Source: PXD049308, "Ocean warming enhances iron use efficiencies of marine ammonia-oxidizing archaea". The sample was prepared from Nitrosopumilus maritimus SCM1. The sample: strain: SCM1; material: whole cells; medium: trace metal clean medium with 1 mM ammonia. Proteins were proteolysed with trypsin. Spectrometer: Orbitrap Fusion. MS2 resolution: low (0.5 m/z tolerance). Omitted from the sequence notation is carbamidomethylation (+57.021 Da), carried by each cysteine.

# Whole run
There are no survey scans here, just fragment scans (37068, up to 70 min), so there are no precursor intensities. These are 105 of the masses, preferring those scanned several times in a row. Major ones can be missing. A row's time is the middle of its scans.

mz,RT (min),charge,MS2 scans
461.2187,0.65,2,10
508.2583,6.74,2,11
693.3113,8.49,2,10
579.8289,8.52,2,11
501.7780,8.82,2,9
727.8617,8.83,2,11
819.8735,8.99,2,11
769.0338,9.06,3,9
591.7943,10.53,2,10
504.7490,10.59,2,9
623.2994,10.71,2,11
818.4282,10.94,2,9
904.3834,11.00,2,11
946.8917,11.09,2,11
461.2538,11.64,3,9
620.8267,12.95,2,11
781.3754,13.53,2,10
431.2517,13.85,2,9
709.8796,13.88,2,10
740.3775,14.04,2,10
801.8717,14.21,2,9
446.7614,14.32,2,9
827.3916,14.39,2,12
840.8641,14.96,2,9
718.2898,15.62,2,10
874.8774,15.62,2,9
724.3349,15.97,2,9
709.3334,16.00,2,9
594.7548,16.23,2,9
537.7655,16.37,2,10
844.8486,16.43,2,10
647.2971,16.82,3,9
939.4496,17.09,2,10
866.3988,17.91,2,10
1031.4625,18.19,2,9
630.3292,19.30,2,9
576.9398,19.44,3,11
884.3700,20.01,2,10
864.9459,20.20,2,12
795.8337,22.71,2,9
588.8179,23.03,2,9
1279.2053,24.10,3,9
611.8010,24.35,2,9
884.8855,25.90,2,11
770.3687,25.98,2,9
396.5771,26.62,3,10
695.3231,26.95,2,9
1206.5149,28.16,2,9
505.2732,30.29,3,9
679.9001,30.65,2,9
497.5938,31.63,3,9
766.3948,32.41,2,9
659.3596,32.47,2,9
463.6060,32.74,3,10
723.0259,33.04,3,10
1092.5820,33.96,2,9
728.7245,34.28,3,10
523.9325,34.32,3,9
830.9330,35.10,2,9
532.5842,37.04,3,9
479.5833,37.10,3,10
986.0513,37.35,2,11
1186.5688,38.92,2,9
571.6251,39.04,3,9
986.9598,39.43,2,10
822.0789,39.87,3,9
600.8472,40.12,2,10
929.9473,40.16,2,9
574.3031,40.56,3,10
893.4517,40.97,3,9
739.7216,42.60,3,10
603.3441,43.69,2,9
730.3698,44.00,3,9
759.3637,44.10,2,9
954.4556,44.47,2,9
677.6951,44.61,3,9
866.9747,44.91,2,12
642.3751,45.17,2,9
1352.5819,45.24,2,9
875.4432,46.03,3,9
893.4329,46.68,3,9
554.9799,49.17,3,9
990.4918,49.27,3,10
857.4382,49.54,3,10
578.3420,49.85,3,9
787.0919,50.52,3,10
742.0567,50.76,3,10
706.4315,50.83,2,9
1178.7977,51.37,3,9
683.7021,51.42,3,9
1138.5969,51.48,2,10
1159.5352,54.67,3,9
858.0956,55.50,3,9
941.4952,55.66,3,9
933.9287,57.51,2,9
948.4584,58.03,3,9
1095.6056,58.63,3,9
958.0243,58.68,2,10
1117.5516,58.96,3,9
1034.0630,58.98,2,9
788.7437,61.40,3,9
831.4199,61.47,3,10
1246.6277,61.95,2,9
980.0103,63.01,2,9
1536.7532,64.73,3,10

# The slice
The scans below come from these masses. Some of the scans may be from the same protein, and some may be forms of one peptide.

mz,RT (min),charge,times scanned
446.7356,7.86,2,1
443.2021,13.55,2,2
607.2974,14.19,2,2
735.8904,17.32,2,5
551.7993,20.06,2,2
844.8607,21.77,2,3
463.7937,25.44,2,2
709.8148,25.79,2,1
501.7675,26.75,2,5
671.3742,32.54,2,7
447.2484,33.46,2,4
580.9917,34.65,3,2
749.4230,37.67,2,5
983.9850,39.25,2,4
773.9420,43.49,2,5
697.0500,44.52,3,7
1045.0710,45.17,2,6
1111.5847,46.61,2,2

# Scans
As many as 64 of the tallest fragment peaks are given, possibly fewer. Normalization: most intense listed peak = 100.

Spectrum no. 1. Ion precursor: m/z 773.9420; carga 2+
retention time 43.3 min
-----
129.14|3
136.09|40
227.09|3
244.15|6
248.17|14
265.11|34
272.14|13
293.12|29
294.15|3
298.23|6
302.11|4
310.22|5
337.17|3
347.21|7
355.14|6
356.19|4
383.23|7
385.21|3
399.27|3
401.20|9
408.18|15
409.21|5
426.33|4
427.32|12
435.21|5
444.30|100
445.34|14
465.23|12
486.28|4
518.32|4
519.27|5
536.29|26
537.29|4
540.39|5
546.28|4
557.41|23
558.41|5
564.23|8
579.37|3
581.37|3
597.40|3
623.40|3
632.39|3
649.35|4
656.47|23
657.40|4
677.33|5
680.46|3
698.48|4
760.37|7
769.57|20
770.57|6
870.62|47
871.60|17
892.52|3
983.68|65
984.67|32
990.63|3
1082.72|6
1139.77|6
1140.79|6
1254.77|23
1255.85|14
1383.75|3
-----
Marked peaks: 129.14 (y1-18); 248.17 (y2); 265.11 (a2); 293.12 (b2); 347.21 (y3); 385.21 (y7^2); 408.18 (b3); 409.21 (b3 13C); 426.33 (y4-18); 427.32 (y4-17); 444.30 (y4); 445.34 (y4 13C); 465.23 (b4); 536.29 (a5); 540.39 (y5-17); 546.28 (b5-18); 557.41 (y5); 558.41 (y5 13C); 564.23 (b5); 649.35 (a6); 656.47 (y6); 657.40 (y6 13C); 677.33 (b6); 760.37 (b7-18); 769.57 (y7); 770.57 (y7 13C); 870.62 (y8); 871.60 (y8 13C); 983.68 (y9); 984.67 (y9 13C); 990.63 (b9); 1082.72 (y10); 1139.77 (y11); 1140.79 (y11 13C); 1254.77 (y12); 1255.85 (y12 13C)
Call: YEDGVLTLVIPVTK (secure, 99%)

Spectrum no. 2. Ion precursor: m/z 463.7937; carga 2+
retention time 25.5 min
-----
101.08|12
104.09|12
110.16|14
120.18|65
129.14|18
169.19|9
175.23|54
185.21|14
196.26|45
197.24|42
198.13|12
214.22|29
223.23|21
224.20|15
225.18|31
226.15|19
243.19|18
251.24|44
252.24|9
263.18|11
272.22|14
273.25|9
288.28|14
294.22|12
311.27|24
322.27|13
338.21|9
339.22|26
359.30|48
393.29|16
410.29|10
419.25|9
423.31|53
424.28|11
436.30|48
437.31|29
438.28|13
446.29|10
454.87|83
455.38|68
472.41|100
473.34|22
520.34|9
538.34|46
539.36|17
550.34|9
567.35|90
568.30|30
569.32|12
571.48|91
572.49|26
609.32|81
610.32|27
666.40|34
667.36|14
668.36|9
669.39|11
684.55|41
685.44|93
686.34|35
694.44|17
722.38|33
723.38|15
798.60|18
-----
Marked peaks: 101.08 (a1); 175.23 (y1); 225.18 (b2-18); 243.19 (b2); 288.28 (y2); 338.21 (b3-18); 339.22 (b3-17); 359.30 (y3); 454.87 (parent-18^2); 472.41 (y4); 473.34 (y4 13C); 550.34 (b5-18); 571.48 (y5); 572.49 (y5 13C); 684.55 (y6); 798.60 (y7)
Call: QNIVLALR (secure, 99%)

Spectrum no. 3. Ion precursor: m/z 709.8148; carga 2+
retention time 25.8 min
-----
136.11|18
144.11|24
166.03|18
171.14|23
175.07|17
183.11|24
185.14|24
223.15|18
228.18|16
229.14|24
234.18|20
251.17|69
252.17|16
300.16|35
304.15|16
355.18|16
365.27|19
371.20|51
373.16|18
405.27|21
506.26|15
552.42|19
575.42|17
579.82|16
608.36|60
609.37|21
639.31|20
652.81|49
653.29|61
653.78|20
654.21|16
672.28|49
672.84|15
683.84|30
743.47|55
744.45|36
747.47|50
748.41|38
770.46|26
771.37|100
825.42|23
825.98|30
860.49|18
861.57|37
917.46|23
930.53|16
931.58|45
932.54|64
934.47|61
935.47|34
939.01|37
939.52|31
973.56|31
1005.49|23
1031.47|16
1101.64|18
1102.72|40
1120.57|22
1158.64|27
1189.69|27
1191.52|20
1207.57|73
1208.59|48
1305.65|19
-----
Marked peaks: 228.18 (b2); 234.18 (y2); 371.20 (b3-17); 405.27 (y4); 552.42 (y5); 639.31 (y6); 653.29 (y11^2); 770.46 (y7); 917.46 (y8); 1031.47 (y9); 1191.52 (y10); 1305.65 (y11)
Call: INCNFMSFNGSK (probable, 90%)

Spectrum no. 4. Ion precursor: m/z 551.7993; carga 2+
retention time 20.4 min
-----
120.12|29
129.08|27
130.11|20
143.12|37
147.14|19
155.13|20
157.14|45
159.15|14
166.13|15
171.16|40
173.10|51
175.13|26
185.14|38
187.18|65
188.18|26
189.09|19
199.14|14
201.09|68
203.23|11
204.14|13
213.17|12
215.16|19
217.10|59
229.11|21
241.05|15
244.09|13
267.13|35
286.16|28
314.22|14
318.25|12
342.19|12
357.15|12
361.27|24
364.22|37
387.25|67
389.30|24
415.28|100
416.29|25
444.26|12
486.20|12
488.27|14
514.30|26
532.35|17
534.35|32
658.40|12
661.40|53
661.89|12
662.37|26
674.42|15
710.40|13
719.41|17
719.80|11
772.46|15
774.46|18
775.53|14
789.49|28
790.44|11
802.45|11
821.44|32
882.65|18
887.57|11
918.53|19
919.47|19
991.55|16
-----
Marked peaks: 120.12 (Imm-F); 129.08 (y1-18); 147.14 (y1); 157.14 (a2); 185.14 (b2); 187.18 (y2-17); 204.14 (y2); 286.16 (a3); 314.22 (b3); 318.25 (y4); 415.28 (y5); 416.29 (y5 13C); 514.30 (y6); 661.40 (y7); 772.46 (y8-17); 789.49 (y8); 790.44 (y8 13C); 918.53 (y9)
Call: ALEQFVPGGGK (secure, 99%)

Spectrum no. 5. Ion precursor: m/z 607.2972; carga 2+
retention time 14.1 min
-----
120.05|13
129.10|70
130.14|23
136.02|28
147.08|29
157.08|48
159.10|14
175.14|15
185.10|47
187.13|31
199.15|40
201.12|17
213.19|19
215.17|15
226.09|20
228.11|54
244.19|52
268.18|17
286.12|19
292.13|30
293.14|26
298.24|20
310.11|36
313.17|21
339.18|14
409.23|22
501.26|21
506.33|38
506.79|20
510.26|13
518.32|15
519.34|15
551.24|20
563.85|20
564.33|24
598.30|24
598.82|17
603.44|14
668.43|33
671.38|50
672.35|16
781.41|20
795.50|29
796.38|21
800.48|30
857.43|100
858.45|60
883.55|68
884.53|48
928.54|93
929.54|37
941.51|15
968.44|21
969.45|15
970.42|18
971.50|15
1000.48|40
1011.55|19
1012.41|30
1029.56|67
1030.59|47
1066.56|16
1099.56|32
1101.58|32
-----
Marked peaks: 136.02 (Imm-Y); 157.08 (a2 or y1-18); 175.14 (y1); 185.10 (b2); 268.18 (b3-18); 286.12 (b3); 339.18 (b4-18); 501.26 (y3); 563.85 (y10^2); 598.30 (parent-18^2); 671.38 (y5); 672.35 (y5 13C); 800.48 (y6); 857.43 (y7); 858.45 (y7 13C); 928.54 (y8); 929.54 (y8 13C); 1011.55 (y9-18 or a10); 1029.56 (y9); 1030.59 (y9 13C)
Call: SPTAGEGLYYR (secure, 99%)

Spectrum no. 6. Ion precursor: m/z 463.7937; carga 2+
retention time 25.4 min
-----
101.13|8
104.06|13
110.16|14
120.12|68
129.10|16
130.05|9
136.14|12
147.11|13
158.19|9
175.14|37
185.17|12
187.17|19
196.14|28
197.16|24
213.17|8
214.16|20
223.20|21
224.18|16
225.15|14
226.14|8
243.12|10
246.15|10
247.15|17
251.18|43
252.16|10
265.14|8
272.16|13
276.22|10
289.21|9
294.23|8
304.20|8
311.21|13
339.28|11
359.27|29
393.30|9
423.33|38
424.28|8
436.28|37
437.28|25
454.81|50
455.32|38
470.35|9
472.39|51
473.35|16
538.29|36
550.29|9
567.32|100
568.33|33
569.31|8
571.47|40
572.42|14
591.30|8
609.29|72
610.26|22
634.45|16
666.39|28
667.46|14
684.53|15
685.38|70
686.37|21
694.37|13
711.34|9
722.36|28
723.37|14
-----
The same precursor as scan 2 and at about the same time. The peaks in common include scan 2's b2, y1, y3, y4, y5 and y6.
Marked peaks: 101.13 (a1); 175.14 (y1); 243.12 (b2); 339.28 (b3-17); 359.27 (y3); 454.81 (parent-18^2); 472.39 (y4); 473.35 (y4 13C); 571.47 (y5); 572.42 (y5 13C); 684.53 (y6)
Call: QNIVLALR (secure, 99%)

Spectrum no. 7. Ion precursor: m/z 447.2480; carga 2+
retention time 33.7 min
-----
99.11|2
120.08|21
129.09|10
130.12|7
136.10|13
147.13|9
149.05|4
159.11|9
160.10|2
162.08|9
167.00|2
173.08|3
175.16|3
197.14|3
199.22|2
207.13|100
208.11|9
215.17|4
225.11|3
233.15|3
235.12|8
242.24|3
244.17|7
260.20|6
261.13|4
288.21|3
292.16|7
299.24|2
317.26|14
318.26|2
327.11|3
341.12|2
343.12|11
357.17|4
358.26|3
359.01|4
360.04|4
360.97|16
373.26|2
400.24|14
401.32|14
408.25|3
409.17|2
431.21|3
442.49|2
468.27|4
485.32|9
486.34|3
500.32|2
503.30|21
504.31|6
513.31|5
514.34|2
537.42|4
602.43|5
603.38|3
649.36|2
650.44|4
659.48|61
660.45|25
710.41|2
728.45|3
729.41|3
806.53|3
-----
Marked peaks: 120.08 (Imm-F); 129.09 (y1-18); 147.13 (y1); 159.11 (Imm-W); 207.13 (a2); 235.12 (b2); 242.24 (y2-18); 260.20 (y2); 292.16 (b3); 299.24 (y3-18); 317.26 (y3); 373.26 (b4-18); 485.32 (y4-18); 503.30 (y4); 504.31 (y4 13C); 602.43 (y5); 659.48 (y6); 660.45 (y6 13C); 729.41 (b7-18); 806.53 (y7)
Call: SFGVWGLK (secure, 99%)

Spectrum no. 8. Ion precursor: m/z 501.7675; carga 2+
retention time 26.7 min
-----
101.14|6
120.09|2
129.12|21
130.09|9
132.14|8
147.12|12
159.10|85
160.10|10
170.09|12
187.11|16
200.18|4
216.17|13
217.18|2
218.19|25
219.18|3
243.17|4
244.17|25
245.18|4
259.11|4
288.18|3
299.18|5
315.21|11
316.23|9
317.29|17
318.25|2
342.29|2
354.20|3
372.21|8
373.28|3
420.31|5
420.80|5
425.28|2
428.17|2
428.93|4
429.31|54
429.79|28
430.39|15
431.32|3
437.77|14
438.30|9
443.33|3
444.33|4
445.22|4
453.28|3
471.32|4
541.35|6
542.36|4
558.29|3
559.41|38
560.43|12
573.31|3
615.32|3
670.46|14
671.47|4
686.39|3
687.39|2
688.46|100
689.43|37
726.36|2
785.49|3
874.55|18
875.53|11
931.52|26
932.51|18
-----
Marked peaks: 101.14 (a2); 129.12 (b2); 147.12 (y1); 159.10 (Imm-W); 200.18 (y2-18); 218.19 (y2); 299.18 (y3-18); 315.21 (b3); 317.29 (y3); 430.39 (y4); 431.32 (y4 13C); 437.77 (y7^2); 444.33 (b4); 541.35 (y5-18); 559.41 (y5); 560.43 (y5 13C); 573.31 (b5); 670.46 (y6-18); 686.39 (b6); 688.46 (y6); 689.43 (y6 13C); 785.49 (b7); 874.55 (y7); 875.53 (y7 13C); 931.52 (y8); 932.51 (y8 13C)
Call: AGWEELVAK (secure, 99%)

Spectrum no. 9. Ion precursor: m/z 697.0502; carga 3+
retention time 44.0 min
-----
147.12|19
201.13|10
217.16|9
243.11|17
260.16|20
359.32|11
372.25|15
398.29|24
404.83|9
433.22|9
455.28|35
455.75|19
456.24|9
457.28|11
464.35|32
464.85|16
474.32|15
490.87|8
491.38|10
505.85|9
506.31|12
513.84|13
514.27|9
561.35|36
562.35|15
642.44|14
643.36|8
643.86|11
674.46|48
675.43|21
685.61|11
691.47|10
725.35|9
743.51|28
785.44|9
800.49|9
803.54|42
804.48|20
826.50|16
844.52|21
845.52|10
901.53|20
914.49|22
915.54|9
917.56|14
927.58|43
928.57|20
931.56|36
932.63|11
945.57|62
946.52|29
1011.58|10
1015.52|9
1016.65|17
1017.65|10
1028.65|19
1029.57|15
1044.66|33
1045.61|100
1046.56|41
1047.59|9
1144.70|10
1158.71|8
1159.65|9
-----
Marked peaks: 147.12 (y1); 260.16 (y2); 359.32 (y3); 372.25 (b7^2); 398.29 (b4); 457.28 (y4-17); 464.35 (b9-18^2); 474.32 (y4); 513.84 (b10-18^2); 561.35 (y5); 562.35 (y5 13C); 642.44 (b6); 643.86 (b12^2); 674.46 (y6); 675.43 (y6 13C); 743.51 (b7); 785.44 (y7-18); 803.54 (y7); 804.48 (y7 13C); 826.50 (b8-18); 844.52 (b8); 845.52 (b8 13C); 914.49 (y8-17); 927.58 (b9-18); 928.57 (b9-18 13C); 931.56 (y8); 932.63 (y8 13C); 945.57 (b9); 946.52 (b9 13C); 1016.65 (y18^2); 1044.66 (b10); 1045.61 (y9); 1046.56 (y9 13C); 1144.70 (y10); 1158.71 (b11)
Call: GALRPFTTTVNQELSDVLK (secure, 99%)

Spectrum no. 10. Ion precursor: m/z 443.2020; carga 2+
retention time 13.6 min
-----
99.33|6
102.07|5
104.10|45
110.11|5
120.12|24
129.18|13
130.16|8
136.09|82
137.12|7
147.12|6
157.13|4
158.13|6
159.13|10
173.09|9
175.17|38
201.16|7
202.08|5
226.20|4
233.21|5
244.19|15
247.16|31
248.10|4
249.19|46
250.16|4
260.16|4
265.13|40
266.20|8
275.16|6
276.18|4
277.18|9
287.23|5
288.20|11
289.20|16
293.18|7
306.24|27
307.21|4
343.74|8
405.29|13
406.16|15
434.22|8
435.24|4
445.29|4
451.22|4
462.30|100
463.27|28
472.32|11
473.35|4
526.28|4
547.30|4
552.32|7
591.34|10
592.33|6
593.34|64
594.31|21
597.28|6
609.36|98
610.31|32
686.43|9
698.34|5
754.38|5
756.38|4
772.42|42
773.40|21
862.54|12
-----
Marked peaks: 102.07 (a1); 104.10 (Imm-M); 136.09 (Imm-Y); 157.13 (y1-18); 158.13 (y1-17); 175.17 (y1); 265.13 (a2); 275.16 (b2-18); 288.20 (y2-18); 289.20 (y2-17); 293.18 (b2); 306.24 (y2); 405.29 (y3); 406.16 (b3-18); 434.22 (parent-18^2); 445.29 (y4-17); 462.30 (y4); 463.27 (y4 13C); 552.32 (a5); 593.34 (y5); 594.31 (y5 13C); 756.38 (y6)
Call: EYMGVMR (secure, 99%)

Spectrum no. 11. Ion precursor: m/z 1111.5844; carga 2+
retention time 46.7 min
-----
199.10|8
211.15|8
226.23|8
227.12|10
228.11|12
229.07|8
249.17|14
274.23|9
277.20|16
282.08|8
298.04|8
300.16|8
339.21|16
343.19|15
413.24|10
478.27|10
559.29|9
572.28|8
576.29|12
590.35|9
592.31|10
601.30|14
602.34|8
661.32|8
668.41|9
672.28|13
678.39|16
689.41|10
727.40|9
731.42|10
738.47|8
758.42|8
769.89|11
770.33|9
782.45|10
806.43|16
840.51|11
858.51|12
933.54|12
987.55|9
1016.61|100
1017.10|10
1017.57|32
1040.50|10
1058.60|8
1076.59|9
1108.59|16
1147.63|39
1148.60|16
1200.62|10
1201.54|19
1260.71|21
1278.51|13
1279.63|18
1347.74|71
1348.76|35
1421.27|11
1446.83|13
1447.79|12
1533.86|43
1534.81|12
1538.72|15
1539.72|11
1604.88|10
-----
Marked peaks: 249.17 (a2); 277.20 (b2); 478.27 (y4); 590.35 (a5); 601.30 (b5-17); 661.32 (y6-17 or a6); 672.28 (b6-17); 678.39 (y6); 689.41 (b6); 758.42 (b7-18); 806.43 (y7); 858.51 (b8-17); 1016.61 (y9); 1058.60 (b10-17); 1147.63 (y10); 1148.60 (y10 13C); 1260.71 (y11); 1347.74 (y12); 1348.76 (y12 13C); 1446.83 (y13); 1447.79 (y13 13C); 1533.86 (y14); 1534.81 (y14 13C); 1604.88 (y15)
Call: IYLNNASVSLMPIQSIEAMK (secure, 99%)

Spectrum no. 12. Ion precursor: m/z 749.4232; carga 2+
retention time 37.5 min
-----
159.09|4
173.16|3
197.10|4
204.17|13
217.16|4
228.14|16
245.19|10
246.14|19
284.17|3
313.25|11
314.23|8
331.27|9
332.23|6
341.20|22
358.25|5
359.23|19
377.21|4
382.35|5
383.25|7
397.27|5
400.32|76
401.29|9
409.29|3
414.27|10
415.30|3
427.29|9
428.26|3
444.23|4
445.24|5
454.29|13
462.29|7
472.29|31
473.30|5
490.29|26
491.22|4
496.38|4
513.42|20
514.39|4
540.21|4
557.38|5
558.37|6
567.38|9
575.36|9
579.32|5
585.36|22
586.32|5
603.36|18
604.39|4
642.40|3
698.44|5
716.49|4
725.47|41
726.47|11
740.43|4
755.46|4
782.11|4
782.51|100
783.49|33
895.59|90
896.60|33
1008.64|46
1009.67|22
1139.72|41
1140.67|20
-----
Marked peaks: 159.09 (b2); 204.17 (y2); 228.14 (b3-18); 246.14 (b3); 331.27 (a4); 341.20 (b4-18); 359.23 (b4); 382.35 (y4-18); 383.25 (y4-17); 400.32 (y4); 401.29 (y4 13C); 462.29 (a5); 472.29 (b5-18); 490.29 (b5); 491.22 (b5 13C); 496.38 (y5-17); 513.42 (y5); 514.39 (y5 13C); 575.36 (a6); 585.36 (b6-18); 603.36 (b6); 604.39 (b6 13C); 698.44 (b7-18); 716.49 (b7); 725.47 (y7); 726.47 (y7 13C); 740.43 (parent-18^2); 755.46 (b8-18); 782.51 (y8); 783.49 (y8 13C); 895.59 (y9); 896.60 (y9 13C); 1008.64 (y10); 1009.67 (y10 13C); 1139.72 (y11); 1140.67 (y11 13C)
Call: TGSIMIIGPDLPVGK (secure, 99%)

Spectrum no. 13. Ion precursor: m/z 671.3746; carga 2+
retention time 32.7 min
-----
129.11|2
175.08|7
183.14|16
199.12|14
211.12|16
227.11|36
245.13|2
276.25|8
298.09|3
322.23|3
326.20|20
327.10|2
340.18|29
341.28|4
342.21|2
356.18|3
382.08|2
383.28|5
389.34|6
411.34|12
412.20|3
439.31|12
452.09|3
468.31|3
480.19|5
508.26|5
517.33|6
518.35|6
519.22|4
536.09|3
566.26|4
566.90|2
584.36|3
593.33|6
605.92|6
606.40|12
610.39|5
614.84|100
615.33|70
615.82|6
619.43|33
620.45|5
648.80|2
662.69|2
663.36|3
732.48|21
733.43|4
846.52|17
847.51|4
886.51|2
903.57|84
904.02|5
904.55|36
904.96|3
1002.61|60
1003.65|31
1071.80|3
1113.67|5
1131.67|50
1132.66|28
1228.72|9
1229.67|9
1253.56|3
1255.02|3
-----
Marked peaks: 175.08 (y1); 183.14 (a2); 211.12 (b2); 276.25 (y2); 322.23 (b3-18); 340.18 (b3); 389.34 (y3); 411.34 (a4); 439.31 (b4); 468.31 (a5); 518.35 (y4); 593.33 (b6-17); 610.39 (b6); 614.84 (y11^2); 619.43 (y5); 620.45 (y5 13C); 732.48 (y6); 733.43 (y6 13C); 846.52 (y7); 847.51 (y7 13C); 886.51 (y8-17); 903.57 (y8); 1002.61 (y9); 1003.65 (y9 13C); 1113.67 (y10-18); 1131.67 (y10); 1132.66 (y10 13C); 1228.72 (y11)
Call: LPEVGNLTELTR (secure, 99%)

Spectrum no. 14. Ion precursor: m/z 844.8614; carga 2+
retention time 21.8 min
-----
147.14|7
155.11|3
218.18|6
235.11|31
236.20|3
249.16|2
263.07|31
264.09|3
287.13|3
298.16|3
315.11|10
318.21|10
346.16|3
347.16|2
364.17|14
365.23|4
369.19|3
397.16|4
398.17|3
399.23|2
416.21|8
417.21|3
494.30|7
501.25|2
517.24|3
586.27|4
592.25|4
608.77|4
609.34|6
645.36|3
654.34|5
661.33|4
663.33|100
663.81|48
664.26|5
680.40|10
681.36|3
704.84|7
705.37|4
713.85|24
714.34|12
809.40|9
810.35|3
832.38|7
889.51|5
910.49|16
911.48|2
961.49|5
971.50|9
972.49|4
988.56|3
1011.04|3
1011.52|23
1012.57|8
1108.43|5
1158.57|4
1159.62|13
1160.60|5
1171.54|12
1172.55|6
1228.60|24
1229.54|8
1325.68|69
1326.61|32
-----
Marked peaks: 147.14 (y1); 218.18 (y2); 235.11 (a2); 263.07 (b2); 346.16 (b3-18); 364.17 (b3); 365.23 (y3); 494.30 (y4); 501.25 (b5-17); 586.27 (y10^2); 592.25 (y5-17); 609.34 (y5); 661.33 (b6-17); 663.33 (y12^2 or y6-17); 680.40 (y6); 681.36 (y6 13C); 713.85 (y13^2); 809.40 (y7); 810.35 (y7 13C); 910.49 (y8); 911.48 (y8 13C); 1011.52 (y9); 1012.57 (y9 13C); 1171.54 (y10); 1172.55 (y10 13C); 1228.60 (y11); 1229.54 (y11 13C); 1325.68 (y12); 1326.61 (y12 13C)
Call: DFTPGCTTEADEFAK (secure, 99%)

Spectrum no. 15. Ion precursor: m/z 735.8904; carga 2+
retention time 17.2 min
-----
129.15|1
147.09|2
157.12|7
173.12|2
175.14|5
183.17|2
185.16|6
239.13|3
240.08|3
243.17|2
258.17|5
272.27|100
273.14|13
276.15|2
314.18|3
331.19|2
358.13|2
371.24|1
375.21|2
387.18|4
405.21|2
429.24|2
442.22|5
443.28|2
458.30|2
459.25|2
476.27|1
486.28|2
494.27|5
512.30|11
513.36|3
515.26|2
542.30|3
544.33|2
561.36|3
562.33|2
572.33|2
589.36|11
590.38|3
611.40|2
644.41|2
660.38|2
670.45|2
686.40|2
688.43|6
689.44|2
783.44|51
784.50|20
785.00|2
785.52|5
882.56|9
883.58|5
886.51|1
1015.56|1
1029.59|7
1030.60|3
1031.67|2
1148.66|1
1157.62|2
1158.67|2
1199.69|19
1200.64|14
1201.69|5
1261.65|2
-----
Relative to scan 4, the neutral mass is about 368.18 Da heavier. Shared peaks include scan 4's b2 and b3. Moved by the same mass: that scan's y5 to 783.44 (y8 here), y6 to 882.56 (y9 here), y7 to 1029.59 (y10 here).
Marked peaks: 175.14 (y1); 185.16 (b2); 272.27 (y2); 314.18 (b3); 387.18 (y3); 442.22 (b4); 561.36 (a5); 589.36 (b5); 590.38 (b5 13C); 660.38 (a6); 688.43 (b6); 689.44 (b6 13C); 783.44 (y8); 784.50 (y8 13C); 882.56 (y9); 883.58 (y9 13C); 1029.59 (y10); 1030.60 (y10 13C); 1199.69 (b12); 1200.64 (b12 13C)
Call: ALEQFVPGGGKDPR (secure, 99%)

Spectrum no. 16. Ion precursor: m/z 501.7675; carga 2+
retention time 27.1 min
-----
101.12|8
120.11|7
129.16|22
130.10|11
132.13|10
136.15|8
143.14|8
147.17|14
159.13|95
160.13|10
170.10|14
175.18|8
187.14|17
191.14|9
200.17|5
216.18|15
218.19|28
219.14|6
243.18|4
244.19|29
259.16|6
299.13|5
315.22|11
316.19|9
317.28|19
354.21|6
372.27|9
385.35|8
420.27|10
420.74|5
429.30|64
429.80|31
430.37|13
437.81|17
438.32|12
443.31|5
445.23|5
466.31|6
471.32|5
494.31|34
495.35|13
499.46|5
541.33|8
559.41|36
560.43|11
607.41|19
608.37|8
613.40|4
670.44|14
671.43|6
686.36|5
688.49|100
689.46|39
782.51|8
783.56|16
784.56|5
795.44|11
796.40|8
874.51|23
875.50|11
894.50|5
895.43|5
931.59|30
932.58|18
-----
The same precursor as scan 8 and at about the same time. Shared peaks include scan 8's y2, y3, y4, y5, y6, y7, y7^2 and y8.
Marked peaks: 101.12 (a2); 129.16 (b2); 147.17 (y1); 159.13 (Imm-W); 200.17 (y2-18); 218.19 (y2); 315.22 (b3); 317.28 (y3); 430.37 (y4); 437.81 (y7^2); 466.31 (y8^2); 541.33 (y5-18); 559.41 (y5); 560.43 (y5 13C); 670.44 (y6-18); 686.36 (b6); 688.49 (y6); 689.46 (y6 13C); 874.51 (y7); 875.50 (y7 13C); 931.59 (y8); 932.58 (y8 13C)
Call: AGWEELVAK (secure, 99%)

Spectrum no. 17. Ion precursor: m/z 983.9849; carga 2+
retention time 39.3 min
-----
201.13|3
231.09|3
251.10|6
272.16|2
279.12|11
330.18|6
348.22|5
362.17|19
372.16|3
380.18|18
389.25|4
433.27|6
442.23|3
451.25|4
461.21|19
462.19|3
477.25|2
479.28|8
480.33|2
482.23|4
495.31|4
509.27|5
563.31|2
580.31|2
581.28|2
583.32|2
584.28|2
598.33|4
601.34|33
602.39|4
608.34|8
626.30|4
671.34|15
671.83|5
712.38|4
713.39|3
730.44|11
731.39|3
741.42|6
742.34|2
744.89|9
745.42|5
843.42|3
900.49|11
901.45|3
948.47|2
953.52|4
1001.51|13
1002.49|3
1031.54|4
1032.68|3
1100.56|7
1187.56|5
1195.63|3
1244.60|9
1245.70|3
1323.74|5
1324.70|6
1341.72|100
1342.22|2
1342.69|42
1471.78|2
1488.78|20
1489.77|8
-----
Marked peaks: 251.10 (a2); 279.12 (b2); 362.17 (b3-18); 372.16 (y3-17); 380.18 (b3); 389.25 (y3); 451.25 (a4); 461.21 (b4-18); 462.19 (b4-18 13C); 479.28 (b4); 480.33 (b4 13C); 583.32 (y5-18); 584.28 (y5-17); 598.33 (a5); 601.34 (y5); 602.39 (y5 13C); 608.34 (b5-18); 626.30 (b5); 671.34 (y13^2); 712.38 (y6-18); 730.44 (y6); 731.39 (y6 13C); 744.89 (y14^2); 843.42 (y7); 900.49 (y8); 901.45 (y8 13C); 948.47 (b9-18); 1001.51 (y9); 1002.49 (y9 13C); 1100.56 (y10); 1187.56 (y11); 1244.60 (y12); 1245.70 (y12 13C); 1323.74 (y13-18); 1324.70 (y13-17); 1341.72 (y13); 1471.78 (y14-17); 1488.78 (y14); 1489.77 (y14 13C)
Call: MFTVFPGSVTGIEPDNQK (secure, 99%)

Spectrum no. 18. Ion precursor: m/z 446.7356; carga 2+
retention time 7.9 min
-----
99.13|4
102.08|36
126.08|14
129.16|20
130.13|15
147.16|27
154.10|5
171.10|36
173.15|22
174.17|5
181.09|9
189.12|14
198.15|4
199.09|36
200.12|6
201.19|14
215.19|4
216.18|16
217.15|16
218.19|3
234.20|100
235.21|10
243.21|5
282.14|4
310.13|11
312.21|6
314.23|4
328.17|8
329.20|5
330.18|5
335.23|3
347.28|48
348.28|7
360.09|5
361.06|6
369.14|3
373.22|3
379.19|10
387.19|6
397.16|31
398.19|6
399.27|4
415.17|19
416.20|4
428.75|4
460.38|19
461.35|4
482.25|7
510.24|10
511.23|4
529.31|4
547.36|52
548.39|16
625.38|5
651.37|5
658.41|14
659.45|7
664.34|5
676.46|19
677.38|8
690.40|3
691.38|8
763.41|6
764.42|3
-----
Marked peaks: 102.08 (a1); 129.16 (y1-18); 147.16 (y1); 189.12 (a2); 199.09 (b2-18); 216.18 (y2-18); 234.20 (y2); 328.17 (b3-18); 347.28 (y3); 415.17 (b4-18); 416.20 (b4-18 13C); 460.38 (y4); 461.35 (y4 13C); 547.36 (y5); 548.39 (y5 13C); 658.41 (y6-18); 676.46 (y6); 677.38 (y6 13C); 763.41 (y7); 764.42 (y7 13C)
Call: ESESLISK (secure, 99%)

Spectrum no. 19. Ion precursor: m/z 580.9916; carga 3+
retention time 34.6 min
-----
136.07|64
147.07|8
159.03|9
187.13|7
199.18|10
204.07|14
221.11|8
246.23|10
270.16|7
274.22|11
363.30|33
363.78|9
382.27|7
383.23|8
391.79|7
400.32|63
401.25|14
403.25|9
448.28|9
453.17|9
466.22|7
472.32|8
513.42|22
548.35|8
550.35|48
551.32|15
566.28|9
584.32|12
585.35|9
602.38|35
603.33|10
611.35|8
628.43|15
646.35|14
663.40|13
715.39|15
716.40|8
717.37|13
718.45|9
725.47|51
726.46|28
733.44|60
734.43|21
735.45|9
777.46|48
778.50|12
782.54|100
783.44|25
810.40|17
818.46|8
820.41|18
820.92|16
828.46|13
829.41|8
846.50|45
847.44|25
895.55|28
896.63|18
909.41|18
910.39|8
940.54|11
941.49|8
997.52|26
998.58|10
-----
Compared with scan 12, the neutral mass is about 243.12 Da heavier. Recurring here: that scan's y2, y4, y5, y7, y8 and y9. Shifted by that mass: scan 12's b4 to 602.38 (b6 here), b5 to 733.44 (b7 here), b6 to 846.50 (b8 here).
Marked peaks: 147.07 (y1); 187.13 (y2-17); 204.07 (y2); 363.30 (y7^2); 382.27 (y4-18); 391.79 (y8^2); 400.32 (y4); 401.25 (y4 13C); 448.28 (y9^2); 472.32 (b5-17); 513.42 (y5); 548.35 (b11-18^2); 584.32 (b6-18); 602.38 (b6); 603.33 (b6 13C); 611.35 (y6-17); 628.43 (y6); 715.39 (b7-18); 725.47 (y7); 726.46 (y7 13C); 733.44 (b7); 734.43 (b7 13C); 782.54 (y8); 783.44 (y8 13C); 828.46 (b8-18); 829.41 (b8-18 13C); 846.50 (b8); 847.44 (b8 13C); 895.55 (y9); 896.63 (y9 13C)
Call: DKTGSIMIIGPDLPVGK (secure, 99%)

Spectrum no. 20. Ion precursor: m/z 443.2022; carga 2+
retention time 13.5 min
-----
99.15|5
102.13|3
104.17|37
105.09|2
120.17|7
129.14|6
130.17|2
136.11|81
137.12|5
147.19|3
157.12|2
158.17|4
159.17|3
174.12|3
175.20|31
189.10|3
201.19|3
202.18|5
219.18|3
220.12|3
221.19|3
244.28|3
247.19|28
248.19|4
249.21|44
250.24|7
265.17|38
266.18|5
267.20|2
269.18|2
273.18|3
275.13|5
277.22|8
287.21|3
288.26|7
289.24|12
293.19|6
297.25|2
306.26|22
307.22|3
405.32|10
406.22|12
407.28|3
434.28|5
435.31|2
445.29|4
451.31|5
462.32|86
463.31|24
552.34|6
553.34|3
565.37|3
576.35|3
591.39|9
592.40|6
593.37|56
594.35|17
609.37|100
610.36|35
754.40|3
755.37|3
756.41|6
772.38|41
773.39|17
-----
Same precursor as scan 10 and at about the same time. The peaks in common include scan 10's b2, y1, y2, y3, y4, y5 and y6.
Marked peaks: 102.13 (a1); 104.17 (Imm-M); 136.11 (Imm-Y); 158.17 (y1-17); 175.20 (y1); 265.17 (a2); 275.13 (b2-18); 288.26 (y2-18); 289.24 (y2-17); 293.19 (b2); 306.26 (y2); 405.32 (y3); 406.22 (b3-18); 407.28 (b3-18 13C); 445.29 (y4-17); 462.32 (y4); 463.31 (y4 13C); 552.34 (a5); 576.35 (y5-17); 593.37 (y5); 594.35 (y5 13C); 756.41 (y6)
Call: EYMGVMR (secure, 99%)

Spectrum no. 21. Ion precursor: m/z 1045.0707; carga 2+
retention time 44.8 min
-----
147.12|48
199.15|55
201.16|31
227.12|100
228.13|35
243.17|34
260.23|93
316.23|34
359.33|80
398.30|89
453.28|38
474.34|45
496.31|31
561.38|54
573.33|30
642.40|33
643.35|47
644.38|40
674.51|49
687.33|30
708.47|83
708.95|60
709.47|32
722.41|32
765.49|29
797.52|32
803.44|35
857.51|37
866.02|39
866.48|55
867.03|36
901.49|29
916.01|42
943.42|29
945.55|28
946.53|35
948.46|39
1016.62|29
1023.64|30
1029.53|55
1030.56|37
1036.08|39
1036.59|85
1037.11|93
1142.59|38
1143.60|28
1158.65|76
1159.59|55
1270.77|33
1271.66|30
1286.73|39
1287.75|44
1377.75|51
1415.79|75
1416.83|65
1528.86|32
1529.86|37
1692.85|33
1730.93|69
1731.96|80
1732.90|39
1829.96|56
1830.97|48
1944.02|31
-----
Same neutral mass as scan 9, at another charge. Shared peaks include scan 9's b11, y1, y2, y3, y4, y5, y6 and y7.
Marked peaks: 147.12 (y1); 260.23 (y2); 359.33 (y3); 398.30 (b4); 474.34 (y4); 561.38 (y5); 642.40 (b6); 674.51 (y6); 708.47 (b13^2); 803.44 (y7); 866.02 (b16^2); 945.55 (b9); 1016.62 (y18^2 or a10); 1036.08 (parent-18^2); 1158.65 (b11); 1159.59 (b11 13C); 1286.73 (b12); 1415.79 (b13); 1416.83 (b13 13C); 1528.86 (b14); 1529.86 (b14 13C); 1730.93 (b16); 1731.96 (b16 13C); 1829.96 (b17); 1830.97 (b17 13C)
Call: GALRPFTTTVNQELSDVLK (secure, 99%)

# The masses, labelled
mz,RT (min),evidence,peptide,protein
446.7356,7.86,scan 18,ESESLISK,Heat shock protein Hsp20 (A9A2S7)
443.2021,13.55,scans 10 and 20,EYMGVMR,thioredoxin-dependent peroxiredoxin (A9A243)
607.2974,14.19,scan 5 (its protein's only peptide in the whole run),SPTAGEGLYYR,rpo5 (rests on one peptide)
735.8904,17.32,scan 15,ALEQFVPGGGKDPR,Short-chain dehydrogenase/reductase SDR (A9A3K7)
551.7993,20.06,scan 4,ALEQFVPGGGK,Short-chain dehydrogenase/reductase SDR (A9A3K7)
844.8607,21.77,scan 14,DFTPGCTTEADEFAK,thioredoxin-dependent peroxiredoxin (A9A243)
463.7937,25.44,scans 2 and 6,QNIVLALR,Aminotransferase class V (A9A3V9)
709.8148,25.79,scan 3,INCNFMSFNGSK,Aminotransferase class V (A9A3V9)
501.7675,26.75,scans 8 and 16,AGWEELVAK,Short-chain dehydrogenase/reductase SDR (A9A3K7)
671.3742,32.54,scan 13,LPEVGNLTELTR,Short-chain dehydrogenase/reductase SDR (A9A3K7)
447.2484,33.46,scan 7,SFGVWGLK,thioredoxin-dependent peroxiredoxin (A9A243)
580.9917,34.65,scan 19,DKTGSIMIIGPDLPVGK,Short-chain dehydrogenase/reductase SDR (A9A3K7)
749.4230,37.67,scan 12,TGSIMIIGPDLPVGK,Short-chain dehydrogenase/reductase SDR (A9A3K7)
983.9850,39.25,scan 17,MFTVFPGSVTGIEPDNQK,Short-chain dehydrogenase/reductase SDR (A9A3K7)
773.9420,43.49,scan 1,YEDGVLTLVIPVTK,Heat shock protein Hsp20 (A9A2S7)
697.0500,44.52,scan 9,GALRPFTTTVNQELSDVLK,Short-chain dehydrogenase/reductase SDR (A9A3K7)
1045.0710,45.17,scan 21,GALRPFTTTVNQELSDVLK,Short-chain dehydrogenase/reductase SDR (A9A3K7)
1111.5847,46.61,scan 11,IYLNNASVSLMPIQSIEAMK,Aminotransferase class V (A9A3V9)

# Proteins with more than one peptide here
- Scans 1 and 18: 2 peptides of Heat shock protein Hsp20 (Nmar_1708, A9A2S7). These scans cover residues 70-77 and 105-118 of its 126 residues.
- Scans 2, 3, 6 and 11: 3 peptides of Aminotransferase class V (Nmar_1763, A9A3V9). These scans cover residues 18-37, 201-212 and 343-350 of its 381 residues.
- Scans 4, 8, 9, 12, 13, 15, 16, 17, 19 and 21: 8 peptides of Short-chain dehydrogenase/reductase SDR (Nmar_1043, A9A3K7). These scans cover residues 441-461, 473-486, 490-506, 521-539 and 544-561 of its 588 residues.
- Scans 7, 10, 14 and 20: 3 peptides of thioredoxin-dependent peroxiredoxin (Nmar_0560, A9A243). These scans cover residues 39-53, 100-107 and 113-119 of its 154 residues.